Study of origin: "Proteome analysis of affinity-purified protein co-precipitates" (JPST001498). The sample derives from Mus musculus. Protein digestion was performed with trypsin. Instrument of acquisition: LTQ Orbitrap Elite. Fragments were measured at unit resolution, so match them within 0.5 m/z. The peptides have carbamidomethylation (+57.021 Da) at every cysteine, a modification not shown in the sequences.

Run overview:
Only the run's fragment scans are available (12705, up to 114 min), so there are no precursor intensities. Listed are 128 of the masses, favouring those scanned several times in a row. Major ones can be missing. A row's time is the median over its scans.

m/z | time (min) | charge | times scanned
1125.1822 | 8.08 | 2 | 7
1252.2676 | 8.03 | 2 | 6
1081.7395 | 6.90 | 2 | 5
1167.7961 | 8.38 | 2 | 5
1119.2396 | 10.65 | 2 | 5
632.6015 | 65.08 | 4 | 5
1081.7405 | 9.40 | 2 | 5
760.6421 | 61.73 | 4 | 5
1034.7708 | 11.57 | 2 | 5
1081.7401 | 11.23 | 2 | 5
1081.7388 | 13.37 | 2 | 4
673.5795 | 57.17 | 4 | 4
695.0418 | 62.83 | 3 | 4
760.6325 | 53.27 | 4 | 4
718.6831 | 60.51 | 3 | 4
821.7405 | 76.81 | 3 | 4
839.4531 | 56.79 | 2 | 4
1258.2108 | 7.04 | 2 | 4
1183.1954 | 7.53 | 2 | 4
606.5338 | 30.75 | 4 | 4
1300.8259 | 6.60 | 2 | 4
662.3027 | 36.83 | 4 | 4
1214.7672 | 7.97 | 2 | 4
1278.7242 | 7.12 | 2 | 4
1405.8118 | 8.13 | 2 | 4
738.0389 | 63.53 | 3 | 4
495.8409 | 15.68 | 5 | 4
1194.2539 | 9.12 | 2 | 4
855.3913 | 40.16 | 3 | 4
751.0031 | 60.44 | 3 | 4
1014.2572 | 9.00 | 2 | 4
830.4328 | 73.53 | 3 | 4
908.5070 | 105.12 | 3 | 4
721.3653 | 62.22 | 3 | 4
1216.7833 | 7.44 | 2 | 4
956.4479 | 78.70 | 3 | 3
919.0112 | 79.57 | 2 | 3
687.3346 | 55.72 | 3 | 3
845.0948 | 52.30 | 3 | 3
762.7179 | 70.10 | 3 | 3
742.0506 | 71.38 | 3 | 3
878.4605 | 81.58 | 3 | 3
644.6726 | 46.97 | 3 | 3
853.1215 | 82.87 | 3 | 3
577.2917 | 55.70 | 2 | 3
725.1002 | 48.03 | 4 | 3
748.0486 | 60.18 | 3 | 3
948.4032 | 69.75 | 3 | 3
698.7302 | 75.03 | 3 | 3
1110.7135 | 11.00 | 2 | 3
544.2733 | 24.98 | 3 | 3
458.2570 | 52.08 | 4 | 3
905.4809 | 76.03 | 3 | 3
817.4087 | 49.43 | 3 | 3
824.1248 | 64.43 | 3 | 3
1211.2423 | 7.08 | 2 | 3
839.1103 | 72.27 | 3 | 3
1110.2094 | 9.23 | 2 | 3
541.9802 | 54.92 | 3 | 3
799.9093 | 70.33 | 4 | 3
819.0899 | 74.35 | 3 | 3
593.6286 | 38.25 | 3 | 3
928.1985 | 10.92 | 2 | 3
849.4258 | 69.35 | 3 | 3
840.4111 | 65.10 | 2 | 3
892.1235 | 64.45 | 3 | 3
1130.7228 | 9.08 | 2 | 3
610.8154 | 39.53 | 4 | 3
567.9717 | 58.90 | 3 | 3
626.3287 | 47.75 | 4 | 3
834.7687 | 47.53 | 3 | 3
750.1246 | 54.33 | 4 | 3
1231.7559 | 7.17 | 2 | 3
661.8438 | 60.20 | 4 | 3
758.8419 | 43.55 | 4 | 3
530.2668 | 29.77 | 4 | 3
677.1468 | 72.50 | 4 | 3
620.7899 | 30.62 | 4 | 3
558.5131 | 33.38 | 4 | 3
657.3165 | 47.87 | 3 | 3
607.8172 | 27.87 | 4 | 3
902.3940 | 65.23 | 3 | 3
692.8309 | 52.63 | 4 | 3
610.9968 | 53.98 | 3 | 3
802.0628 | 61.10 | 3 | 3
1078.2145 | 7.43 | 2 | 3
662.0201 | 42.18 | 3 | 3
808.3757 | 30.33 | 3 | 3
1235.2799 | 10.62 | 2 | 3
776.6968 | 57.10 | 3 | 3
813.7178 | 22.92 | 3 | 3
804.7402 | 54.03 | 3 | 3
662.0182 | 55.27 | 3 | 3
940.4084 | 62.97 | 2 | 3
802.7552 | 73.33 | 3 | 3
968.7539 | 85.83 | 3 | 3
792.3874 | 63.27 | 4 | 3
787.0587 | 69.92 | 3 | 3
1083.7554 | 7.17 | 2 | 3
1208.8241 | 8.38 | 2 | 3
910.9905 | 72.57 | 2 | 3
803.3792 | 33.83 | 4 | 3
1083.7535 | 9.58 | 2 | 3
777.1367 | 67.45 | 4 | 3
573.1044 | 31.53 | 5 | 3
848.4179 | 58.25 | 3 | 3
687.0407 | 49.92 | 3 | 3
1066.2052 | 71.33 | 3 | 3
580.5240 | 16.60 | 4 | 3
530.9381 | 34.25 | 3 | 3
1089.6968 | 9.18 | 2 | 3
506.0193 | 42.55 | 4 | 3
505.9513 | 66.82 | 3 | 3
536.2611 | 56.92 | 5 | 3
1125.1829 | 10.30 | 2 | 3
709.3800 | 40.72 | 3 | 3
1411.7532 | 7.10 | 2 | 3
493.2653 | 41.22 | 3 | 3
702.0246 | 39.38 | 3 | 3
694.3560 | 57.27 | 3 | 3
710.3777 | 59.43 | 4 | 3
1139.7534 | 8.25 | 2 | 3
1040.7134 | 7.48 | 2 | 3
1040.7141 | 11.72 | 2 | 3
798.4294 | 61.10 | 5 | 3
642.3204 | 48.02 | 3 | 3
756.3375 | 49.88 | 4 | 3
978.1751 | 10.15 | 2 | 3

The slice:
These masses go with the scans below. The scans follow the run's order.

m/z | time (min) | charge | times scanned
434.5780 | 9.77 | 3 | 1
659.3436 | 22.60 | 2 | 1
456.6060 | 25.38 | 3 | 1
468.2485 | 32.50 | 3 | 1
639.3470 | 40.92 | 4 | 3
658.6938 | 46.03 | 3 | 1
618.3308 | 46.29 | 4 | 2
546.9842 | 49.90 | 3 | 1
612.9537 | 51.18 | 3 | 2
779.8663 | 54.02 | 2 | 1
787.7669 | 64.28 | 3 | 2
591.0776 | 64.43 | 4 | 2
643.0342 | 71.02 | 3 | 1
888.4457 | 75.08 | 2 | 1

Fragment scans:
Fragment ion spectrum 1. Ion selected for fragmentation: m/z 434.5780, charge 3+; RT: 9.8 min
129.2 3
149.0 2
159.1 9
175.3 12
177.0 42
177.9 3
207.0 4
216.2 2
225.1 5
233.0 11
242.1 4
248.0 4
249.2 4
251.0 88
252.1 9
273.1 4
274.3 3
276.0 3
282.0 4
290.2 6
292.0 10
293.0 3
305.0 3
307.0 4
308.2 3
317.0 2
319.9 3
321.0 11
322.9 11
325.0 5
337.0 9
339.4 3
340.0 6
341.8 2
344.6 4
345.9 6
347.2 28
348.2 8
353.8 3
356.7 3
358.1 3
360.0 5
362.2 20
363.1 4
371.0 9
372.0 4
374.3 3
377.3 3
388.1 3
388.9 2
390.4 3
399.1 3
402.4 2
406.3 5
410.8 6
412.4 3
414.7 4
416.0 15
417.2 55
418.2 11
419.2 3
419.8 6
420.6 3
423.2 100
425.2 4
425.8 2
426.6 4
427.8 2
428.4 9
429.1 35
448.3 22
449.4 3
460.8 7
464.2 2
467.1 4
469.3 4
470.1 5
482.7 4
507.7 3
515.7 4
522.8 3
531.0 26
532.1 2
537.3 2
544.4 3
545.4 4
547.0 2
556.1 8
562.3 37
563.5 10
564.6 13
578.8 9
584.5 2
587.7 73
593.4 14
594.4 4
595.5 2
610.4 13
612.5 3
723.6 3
Fragment annotation: 175.3 = y1, 290.2 = y2, 347.2 = y3, 448.3 = y4, 562.3 = y5, 531.0 = y9++, 587.7 = y10++, 242.1 = b2, 612.5 = b5, 371.0 = b6++, 564.6 = b10++, 449.4 = y4 13C, 563.5 = y5 13C
Peptide call: KIKEIQNTGDR
Conf.: firm, 99%

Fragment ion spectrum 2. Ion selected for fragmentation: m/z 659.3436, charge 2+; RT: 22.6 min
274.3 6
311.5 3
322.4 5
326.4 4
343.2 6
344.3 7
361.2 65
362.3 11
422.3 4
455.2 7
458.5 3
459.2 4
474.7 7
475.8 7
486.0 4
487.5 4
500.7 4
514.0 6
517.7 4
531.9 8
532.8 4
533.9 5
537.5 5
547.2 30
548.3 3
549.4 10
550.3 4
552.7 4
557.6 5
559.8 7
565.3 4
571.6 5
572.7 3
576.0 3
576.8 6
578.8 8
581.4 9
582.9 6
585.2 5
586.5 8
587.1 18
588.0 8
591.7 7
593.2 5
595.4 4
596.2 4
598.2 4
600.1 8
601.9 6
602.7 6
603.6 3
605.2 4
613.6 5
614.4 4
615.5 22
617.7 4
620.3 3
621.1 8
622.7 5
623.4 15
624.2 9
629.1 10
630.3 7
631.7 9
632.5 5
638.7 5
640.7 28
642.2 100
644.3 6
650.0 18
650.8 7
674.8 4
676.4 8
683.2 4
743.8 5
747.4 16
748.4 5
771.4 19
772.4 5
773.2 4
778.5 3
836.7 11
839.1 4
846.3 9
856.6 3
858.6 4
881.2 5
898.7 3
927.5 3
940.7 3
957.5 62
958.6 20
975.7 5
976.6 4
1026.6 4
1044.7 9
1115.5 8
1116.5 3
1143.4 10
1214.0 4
Fragment annotation: 274.3 = y2, 361.2 = y3, 547.2 = y5, 676.4 = y6, 747.4 = y7, 846.3 = y8, 642.2 = b6, 771.4 = b7, 957.5 = b9, 1044.7 = b10, 1143.4 = b11, 459.2 = y4-NH3, 455.2 = b4-NH3, 362.3 = y3 13C, 548.3 = y5 13C, 748.4 = y7 13C, 772.4 = b7 13C, 958.6 = b9 13C
Peptide call: SVREVAEADSVR
Conf.: firm, 99%

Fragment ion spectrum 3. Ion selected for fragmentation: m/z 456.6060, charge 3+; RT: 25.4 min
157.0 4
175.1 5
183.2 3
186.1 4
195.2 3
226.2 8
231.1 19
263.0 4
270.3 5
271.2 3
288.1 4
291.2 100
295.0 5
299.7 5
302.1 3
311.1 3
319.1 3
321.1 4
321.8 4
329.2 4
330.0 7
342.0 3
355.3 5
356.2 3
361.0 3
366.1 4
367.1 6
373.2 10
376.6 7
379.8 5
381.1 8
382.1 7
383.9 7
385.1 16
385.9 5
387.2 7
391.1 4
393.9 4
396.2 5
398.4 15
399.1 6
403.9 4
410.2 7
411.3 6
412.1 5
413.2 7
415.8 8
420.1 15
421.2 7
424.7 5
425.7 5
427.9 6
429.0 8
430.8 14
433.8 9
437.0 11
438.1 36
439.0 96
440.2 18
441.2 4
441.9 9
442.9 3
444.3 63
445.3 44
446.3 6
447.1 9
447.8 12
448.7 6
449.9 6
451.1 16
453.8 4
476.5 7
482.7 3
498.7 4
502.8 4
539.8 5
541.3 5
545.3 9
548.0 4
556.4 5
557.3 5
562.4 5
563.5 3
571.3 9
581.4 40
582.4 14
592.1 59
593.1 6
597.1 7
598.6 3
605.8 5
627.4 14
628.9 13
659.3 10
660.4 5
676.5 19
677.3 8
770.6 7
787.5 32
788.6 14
Fragment annotation: 175.1 = y1, 444.3 = y4, 581.4 = y5, 291.2 = y5++, 398.4 = b3, 545.3 = b4, 659.3 = b5, 787.5 = b6, 582.4 = y5 13C, 660.4 = b5 13C, 788.6 = b6 13C
Peptide call: RLQFNKHGVLR
Conf.: firm, 99%

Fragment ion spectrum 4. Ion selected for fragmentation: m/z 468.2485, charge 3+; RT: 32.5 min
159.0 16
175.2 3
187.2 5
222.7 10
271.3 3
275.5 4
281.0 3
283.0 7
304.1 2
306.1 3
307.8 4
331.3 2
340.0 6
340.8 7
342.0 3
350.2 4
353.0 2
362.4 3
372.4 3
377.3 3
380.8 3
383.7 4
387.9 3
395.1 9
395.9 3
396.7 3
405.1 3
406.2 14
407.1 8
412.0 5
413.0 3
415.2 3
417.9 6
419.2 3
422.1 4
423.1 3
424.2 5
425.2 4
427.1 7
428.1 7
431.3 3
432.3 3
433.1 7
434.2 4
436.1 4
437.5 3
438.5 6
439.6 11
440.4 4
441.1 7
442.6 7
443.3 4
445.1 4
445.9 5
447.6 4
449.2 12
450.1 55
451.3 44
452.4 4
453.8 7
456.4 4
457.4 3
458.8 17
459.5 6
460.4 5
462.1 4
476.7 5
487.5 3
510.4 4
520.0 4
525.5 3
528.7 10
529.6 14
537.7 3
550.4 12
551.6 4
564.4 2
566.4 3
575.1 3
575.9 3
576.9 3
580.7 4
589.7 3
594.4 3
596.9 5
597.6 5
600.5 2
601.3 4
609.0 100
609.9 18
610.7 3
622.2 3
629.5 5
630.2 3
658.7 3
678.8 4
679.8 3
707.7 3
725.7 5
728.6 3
Fragment annotation: 175.2 = y1, 304.1 = y2, 528.7 = y8++, 609.0 = y9++, 439.6 = y10+++, 187.2 = b2, 159.0 = a2, 550.4 = y4 or b9++
Peptide call: SVCHLQKVFER
Conf.: firm, 99%

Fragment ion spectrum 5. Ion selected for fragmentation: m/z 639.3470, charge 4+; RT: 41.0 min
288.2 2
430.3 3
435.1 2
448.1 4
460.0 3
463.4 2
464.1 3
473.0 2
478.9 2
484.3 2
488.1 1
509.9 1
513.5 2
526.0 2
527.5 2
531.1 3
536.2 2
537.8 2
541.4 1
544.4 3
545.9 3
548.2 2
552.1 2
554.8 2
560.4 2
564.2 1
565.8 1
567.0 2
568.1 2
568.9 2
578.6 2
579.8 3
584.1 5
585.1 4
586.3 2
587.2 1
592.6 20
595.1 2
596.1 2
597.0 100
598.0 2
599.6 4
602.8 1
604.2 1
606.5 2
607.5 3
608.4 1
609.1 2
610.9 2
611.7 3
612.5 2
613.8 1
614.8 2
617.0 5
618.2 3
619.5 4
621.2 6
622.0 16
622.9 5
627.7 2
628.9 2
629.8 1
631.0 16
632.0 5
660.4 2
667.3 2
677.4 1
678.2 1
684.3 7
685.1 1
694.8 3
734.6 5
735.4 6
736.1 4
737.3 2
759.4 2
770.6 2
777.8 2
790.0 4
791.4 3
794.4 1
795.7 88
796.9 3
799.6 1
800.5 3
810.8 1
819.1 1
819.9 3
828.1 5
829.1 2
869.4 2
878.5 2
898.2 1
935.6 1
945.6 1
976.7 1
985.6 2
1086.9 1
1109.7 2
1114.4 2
Fragment annotation: 619.5 = y11++, 795.7 = y21+++, 595.1 = b11++, 694.8 = b13++
Peptide call: VAPEEHPTLLTEAPLNPKANREK
Conf.: fair, 75%

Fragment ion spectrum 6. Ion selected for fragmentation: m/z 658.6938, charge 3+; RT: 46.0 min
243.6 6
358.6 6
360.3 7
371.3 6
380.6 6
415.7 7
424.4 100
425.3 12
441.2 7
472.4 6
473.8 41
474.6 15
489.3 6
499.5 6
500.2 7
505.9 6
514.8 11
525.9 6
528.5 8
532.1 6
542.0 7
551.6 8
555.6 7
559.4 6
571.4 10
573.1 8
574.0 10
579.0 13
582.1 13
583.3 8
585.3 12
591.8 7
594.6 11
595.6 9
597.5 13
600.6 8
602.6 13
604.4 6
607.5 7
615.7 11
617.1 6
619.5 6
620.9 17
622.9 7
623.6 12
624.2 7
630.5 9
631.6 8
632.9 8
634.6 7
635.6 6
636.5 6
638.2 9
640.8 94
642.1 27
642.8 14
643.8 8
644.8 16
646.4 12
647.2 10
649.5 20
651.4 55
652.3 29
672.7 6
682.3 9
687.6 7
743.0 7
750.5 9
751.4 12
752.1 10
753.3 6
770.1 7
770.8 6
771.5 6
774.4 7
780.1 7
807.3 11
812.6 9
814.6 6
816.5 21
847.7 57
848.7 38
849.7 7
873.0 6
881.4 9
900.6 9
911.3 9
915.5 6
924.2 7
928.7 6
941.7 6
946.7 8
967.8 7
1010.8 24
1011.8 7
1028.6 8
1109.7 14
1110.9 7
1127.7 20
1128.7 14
Fragment annotation: 360.3 = y3, 594.6 = y5, 651.4 = y6, 750.5 = y7, 847.7 = y8, 424.4 = y8++, 946.7 = y9, 473.8 = y9++, 687.6 = y13++, 751.4 = y14++, 1028.6 = b9, 514.8 = b9++, 1127.7 = b10, 900.6 = b17++, 582.1 = b16+++ or y16+++, 848.7 = y8 13C, 1128.7 = b10 13C
Peptide call: ETLEQAKVEVPVGSFKGR
Conf.: firm, 99%

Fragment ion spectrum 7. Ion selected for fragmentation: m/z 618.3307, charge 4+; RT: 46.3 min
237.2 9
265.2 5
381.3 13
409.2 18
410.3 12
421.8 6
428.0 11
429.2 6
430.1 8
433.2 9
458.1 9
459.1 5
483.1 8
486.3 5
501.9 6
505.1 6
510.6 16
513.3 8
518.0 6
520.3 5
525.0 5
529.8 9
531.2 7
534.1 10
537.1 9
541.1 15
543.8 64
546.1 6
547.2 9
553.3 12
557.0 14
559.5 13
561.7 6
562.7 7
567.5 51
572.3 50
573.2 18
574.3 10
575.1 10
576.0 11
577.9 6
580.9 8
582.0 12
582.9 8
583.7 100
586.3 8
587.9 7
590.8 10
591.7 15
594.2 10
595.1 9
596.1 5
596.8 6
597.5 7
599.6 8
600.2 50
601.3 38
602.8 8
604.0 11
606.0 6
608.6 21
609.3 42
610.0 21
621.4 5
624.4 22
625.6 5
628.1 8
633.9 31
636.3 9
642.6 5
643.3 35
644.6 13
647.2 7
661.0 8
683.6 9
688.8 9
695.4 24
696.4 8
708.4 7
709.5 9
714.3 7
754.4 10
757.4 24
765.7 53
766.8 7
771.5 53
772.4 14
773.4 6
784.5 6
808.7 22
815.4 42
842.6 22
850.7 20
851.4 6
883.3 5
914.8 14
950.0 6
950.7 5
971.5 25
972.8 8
Fragment annotation: 409.2 = y3, 572.3 = y4, 643.3 = y5, 771.5 = y6, 971.5 = y17++, 458.1 = b8++, 765.7 = b14++, 815.4 = b15++, 543.8 = b15+++, 850.7 = b16++, 567.5 = b16+++, 914.8 = b17++, 950.0 = b18++, 633.9 = b18+++, 573.2 = y4 13C, 772.4 = y6 13C
Peptide call: TVEAKQEKVSTTLNVAQAYYAR
Conf.: firm, 99%

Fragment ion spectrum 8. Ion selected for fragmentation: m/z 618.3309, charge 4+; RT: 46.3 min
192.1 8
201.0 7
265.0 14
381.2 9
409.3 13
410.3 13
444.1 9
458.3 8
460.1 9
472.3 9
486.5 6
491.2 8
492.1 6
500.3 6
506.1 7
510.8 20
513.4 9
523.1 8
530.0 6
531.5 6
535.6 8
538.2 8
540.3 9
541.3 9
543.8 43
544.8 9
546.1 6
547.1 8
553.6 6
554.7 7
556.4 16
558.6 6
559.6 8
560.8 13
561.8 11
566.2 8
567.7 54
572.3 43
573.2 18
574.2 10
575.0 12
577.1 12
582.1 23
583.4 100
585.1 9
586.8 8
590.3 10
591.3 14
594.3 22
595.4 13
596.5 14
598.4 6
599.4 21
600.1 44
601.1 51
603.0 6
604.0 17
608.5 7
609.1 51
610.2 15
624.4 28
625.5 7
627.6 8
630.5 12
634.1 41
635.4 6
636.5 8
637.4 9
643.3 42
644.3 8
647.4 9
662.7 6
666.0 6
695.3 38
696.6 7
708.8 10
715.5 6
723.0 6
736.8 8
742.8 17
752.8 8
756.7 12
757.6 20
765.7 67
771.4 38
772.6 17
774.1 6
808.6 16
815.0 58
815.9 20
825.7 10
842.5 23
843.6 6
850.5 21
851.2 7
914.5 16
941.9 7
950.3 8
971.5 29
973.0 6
Same precursor as scan 7 and at about the same time. The peaks in common include scan 7's b16+++, b18++, b18+++, y3, y4, y5, y6 and y17++.
Fragment annotation: 409.3 = y3, 572.3 = y4, 643.3 = y5, 771.4 = y6, 842.5 = y7, 971.5 = y17++, 201.0 = b2, 601.1 = b11++, 765.7 = b14++, 815.0 = b15++, 543.8 = b15+++, 850.5 = b16++, 567.7 = b16+++, 950.3 = b18++, 634.1 = b18+++, 914.5 = b8 or b17++, 573.2 = y4 13C, 644.3 = y5 13C, 843.6 = y7 13C
Peptide call: TVEAKQEKVSTTLNVAQAYYAR
Conf.: firm, 99%

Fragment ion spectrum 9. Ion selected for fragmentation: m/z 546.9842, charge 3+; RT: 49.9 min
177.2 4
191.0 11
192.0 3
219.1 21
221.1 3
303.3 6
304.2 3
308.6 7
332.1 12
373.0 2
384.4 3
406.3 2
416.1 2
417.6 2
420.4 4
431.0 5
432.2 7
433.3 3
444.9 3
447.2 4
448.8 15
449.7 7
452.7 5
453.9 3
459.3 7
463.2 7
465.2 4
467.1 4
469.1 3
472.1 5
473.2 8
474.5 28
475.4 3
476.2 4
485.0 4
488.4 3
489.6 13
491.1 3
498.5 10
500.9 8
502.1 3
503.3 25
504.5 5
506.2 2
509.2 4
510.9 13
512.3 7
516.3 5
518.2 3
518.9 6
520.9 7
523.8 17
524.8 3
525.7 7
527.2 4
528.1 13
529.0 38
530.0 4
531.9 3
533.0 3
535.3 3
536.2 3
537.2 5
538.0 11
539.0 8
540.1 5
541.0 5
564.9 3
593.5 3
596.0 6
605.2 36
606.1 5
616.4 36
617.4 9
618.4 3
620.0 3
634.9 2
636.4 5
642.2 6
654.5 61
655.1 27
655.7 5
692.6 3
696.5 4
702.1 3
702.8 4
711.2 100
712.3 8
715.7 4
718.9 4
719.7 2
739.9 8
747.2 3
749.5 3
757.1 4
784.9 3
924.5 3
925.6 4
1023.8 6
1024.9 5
Fragment annotation: 303.3 = y2, 432.2 = y3, 503.3 = y4, 616.4 = y5, 605.2 = y10++, 654.5 = y11++, 711.2 = y12++, 474.5 = y12+++, 219.1 = b2, 332.1 = b3, 498.5 = b13+++, 191.0 = a2, 617.4 = y5 13C
Peptide call: AFLVEHNLVLAERK
Conf.: firm, 99%

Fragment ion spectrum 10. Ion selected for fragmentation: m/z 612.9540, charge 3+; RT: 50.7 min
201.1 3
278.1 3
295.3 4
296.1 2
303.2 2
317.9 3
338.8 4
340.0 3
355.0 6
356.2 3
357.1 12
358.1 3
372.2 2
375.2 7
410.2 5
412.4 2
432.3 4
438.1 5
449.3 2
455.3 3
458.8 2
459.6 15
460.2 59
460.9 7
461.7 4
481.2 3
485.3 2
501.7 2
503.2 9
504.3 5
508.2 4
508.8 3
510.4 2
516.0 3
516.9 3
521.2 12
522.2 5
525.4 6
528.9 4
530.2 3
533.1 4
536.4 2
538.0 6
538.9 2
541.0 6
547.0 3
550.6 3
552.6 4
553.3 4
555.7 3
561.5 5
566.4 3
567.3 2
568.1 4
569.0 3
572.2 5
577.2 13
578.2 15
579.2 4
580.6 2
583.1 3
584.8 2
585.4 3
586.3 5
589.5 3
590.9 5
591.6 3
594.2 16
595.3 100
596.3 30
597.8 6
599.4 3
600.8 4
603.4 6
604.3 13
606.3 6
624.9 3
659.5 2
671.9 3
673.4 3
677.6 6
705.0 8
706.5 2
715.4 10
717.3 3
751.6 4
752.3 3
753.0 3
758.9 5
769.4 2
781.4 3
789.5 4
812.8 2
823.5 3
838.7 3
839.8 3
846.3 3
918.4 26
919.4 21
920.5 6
Fragment annotation: none made
Peptide call: no reliable match

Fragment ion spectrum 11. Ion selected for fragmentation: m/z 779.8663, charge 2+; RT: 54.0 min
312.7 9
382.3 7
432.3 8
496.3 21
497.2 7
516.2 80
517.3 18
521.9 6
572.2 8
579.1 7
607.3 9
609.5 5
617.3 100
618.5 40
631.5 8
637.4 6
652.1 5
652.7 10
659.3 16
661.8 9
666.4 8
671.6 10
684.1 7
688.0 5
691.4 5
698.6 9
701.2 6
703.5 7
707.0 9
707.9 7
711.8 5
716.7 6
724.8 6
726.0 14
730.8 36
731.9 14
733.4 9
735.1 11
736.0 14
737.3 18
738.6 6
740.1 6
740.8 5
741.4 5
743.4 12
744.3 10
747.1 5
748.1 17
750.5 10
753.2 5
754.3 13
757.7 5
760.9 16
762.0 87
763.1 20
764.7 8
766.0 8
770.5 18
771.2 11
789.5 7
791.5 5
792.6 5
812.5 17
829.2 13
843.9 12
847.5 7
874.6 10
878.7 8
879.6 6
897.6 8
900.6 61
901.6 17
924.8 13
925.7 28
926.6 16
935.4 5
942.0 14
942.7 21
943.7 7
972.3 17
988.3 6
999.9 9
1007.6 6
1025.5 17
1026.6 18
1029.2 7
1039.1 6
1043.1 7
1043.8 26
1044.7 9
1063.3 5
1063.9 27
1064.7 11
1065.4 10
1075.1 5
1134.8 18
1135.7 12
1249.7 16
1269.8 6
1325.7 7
Fragment annotation: 516.2 = y4, 617.3 = y5, 730.8 = y6, 900.6 = y8, 1063.9 = y9, 1134.8 = y10, 496.3 = b4, 659.3 = b5, 942.7 = b8, 1043.8 = b9, 1269.8 = b11, 812.5 = b7-NH3, 925.7 = b8-NH3, 1025.5 = b9-H2O, 1026.6 = b9-NH3, 631.5 = a5, 771.2 = parent-H2O++, 497.2 = b4 13C, 517.3 = y4 13C, 618.5 = y5 13C, 731.9 = y6 13C, 901.6 = y8 13C, 926.6 = b8-NH3 13C, 943.7 = b8 13C, 1044.7 = b9 13C, 1135.7 = y10 13C
Peptide call: M(+15.99)YNAYGLITPEDR
Conf.: firm, 99%

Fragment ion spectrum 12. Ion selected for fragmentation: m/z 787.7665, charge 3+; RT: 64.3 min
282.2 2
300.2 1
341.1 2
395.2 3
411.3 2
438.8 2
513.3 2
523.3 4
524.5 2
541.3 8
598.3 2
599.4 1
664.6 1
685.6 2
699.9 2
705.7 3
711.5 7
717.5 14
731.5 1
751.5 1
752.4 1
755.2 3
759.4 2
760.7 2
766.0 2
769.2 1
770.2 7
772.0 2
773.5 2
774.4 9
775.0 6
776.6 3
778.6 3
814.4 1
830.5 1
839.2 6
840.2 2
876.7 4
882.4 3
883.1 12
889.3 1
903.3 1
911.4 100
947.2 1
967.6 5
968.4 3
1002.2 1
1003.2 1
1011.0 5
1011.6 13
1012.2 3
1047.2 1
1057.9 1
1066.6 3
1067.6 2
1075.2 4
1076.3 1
Fragment annotation: 774.4 = y13++, 839.2 = y14++, 967.6 = y17++, 1011.0 = y18++, 1075.2 = y19++, 541.3 = b5, 598.3 = b6, 523.3 = b5-H2O, 911.4 = b9 or y16++, 599.4 = b6 13C
Peptide call: VLQSLGSEPIQYAVPVVKYDR
Conf.: good, 90%

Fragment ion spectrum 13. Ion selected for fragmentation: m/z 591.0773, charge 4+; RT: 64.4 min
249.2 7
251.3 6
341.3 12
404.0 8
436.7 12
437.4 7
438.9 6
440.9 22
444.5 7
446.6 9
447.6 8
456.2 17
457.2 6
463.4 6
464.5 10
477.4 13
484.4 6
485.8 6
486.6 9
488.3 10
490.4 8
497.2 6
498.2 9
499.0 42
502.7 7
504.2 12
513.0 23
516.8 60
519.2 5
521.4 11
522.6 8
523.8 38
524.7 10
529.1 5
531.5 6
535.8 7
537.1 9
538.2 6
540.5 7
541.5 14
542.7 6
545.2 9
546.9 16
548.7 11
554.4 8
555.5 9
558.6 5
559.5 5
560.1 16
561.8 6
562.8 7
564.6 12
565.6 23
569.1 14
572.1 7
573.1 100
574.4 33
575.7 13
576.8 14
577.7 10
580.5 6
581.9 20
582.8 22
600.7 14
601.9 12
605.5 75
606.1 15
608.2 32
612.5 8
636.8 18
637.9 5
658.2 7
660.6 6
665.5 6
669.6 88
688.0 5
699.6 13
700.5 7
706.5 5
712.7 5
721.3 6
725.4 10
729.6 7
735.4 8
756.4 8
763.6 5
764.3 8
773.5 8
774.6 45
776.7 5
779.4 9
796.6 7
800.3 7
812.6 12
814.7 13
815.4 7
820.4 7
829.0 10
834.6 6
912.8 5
Fragment annotation: 779.4 = y6, 523.8 = y9++, 605.5 = y10++, 669.6 = y11++, 774.6 = y13++, 516.8 = y13+++, 341.3 = b3, 541.5 = b5, 513.0 = b10++, 576.8 = b11++
Peptide call: VLQSLGSEPIQYAVPVVKYDR
Conf.: firm, 99%

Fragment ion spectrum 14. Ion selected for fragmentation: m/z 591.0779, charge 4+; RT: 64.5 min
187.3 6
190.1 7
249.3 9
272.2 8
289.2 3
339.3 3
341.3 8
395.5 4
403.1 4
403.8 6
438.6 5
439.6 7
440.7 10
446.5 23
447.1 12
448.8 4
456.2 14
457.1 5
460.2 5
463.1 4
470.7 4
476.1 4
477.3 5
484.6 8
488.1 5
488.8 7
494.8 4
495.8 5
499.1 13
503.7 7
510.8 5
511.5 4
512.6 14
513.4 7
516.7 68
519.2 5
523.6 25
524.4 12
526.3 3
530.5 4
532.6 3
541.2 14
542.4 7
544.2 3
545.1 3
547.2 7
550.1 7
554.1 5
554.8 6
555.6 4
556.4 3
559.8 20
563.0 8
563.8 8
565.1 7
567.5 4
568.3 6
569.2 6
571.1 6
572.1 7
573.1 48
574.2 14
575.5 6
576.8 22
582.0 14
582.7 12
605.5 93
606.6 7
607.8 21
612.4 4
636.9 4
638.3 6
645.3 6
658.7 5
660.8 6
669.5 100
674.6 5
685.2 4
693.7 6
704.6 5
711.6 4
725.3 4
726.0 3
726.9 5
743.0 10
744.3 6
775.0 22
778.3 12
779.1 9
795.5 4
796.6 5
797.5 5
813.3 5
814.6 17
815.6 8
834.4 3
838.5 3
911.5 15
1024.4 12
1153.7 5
Same precursor as scan 13 and at about the same time. Recurring here: scan 13's b5, b10++, b11++, y10++, y11++ and y13+++.
Fragment annotation: 605.5 = y10++, 669.5 = y11++, 516.7 = y13+++, 559.8 = y14+++, 607.8 = y16+++, 541.2 = b5, 814.6 = b8, 911.5 = b9, 456.2 = b9++, 1024.4 = b10, 512.6 = b10++, 576.8 = b11++, 815.6 = b8 13C
Peptide call: VLQSLGSEPIQYAVPVVKYDR
Conf.: firm, 99%

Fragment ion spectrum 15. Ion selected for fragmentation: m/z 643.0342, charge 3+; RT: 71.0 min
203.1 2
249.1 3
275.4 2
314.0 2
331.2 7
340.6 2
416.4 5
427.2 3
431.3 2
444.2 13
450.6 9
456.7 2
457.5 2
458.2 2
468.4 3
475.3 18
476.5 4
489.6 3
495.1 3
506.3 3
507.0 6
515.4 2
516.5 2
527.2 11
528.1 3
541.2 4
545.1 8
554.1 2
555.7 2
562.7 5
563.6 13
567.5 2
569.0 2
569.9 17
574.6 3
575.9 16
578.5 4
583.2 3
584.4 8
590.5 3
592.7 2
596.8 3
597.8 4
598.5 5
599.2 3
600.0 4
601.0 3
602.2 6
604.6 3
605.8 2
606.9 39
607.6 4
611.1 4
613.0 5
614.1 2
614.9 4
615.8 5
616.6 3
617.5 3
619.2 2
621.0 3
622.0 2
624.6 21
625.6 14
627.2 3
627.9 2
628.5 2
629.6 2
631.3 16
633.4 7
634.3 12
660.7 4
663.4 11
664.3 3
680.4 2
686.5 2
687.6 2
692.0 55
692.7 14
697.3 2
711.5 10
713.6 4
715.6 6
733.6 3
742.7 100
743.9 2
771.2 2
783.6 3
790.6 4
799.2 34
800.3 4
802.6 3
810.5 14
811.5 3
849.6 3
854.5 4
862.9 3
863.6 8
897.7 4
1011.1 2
Fragment annotation: 450.6 = y8++, 606.9 = y11++, 692.0 = y13++, 742.7 = y14++, 799.2 = y15++, 575.9 = y16+++, 203.1 = b2, 331.2 = b3, 444.2 = b4, 545.1 = b5, 527.2 = b5-H2O or y15-H2O+++, 563.6 = y10++ or b11++, 663.4 = y12++ or b13++
Peptide call: SDQLTGLSLLPLSEKAVR
Conf.: firm, 99%

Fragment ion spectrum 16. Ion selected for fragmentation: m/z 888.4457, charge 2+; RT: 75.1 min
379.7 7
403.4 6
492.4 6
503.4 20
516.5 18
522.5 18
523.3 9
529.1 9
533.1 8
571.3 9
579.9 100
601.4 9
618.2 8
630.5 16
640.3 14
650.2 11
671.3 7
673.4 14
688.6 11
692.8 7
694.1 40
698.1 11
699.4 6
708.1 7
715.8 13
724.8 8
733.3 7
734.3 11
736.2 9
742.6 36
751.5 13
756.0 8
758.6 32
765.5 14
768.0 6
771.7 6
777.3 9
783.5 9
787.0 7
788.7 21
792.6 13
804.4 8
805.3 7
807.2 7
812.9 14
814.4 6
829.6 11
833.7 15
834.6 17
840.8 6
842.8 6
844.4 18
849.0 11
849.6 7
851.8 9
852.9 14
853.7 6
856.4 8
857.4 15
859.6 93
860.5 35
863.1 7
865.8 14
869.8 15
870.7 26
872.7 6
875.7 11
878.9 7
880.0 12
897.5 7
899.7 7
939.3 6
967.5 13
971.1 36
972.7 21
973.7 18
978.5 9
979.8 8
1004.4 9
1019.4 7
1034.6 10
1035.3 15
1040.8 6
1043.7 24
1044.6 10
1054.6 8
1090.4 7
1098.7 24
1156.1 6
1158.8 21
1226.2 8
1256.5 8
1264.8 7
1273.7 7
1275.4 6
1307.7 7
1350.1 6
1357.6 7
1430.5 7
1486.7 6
Fragment annotation: 403.4 = y3, 516.5 = y4, 630.5 = y5, 758.6 = y6, 859.6 = y7, 972.7 = y8, 1043.7 = y9, 522.5 = y9++, 1158.8 = y10, 579.9 = y10++, 694.1 = y12++, 751.5 = y13++, 503.4 = b4, 733.3 = b6, 804.4 = b7, 1486.7 = b13, 742.6 = y13-H2O++, 601.4 = b5-NH3, 860.5 = y7 13C, 1044.6 = y9 13C
Peptide call: (-17.03)-QYDIDDAITKNLIDR
Conf.: firm, 99%

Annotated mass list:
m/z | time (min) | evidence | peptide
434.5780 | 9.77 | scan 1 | KIKEIQNTGDR
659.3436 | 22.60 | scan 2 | SVREVAEADSVR
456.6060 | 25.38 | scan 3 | RLQFNKHGVLR
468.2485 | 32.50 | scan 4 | SVCHLQKVFER
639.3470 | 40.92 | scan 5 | VAPEEHPTLLTEAPLNPKANREK (uncertain)
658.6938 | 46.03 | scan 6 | ETLEQAKVEVPVGSFKGR
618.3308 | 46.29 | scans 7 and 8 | TVEAKQEKVSTTLNVAQAYYAR
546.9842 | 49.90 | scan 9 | AFLVEHNLVLAERK
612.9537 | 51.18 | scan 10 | unassigned
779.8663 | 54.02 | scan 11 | M(+15.99)YNAYGLITPEDR
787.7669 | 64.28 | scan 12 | VLQSLGSEPIQYAVPVVKYDR
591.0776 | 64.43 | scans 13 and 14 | VLQSLGSEPIQYAVPVVKYDR
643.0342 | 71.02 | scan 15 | SDQLTGLSLLPLSEKAVR
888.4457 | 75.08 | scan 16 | (-17.03)-QYDIDDAITKNLIDR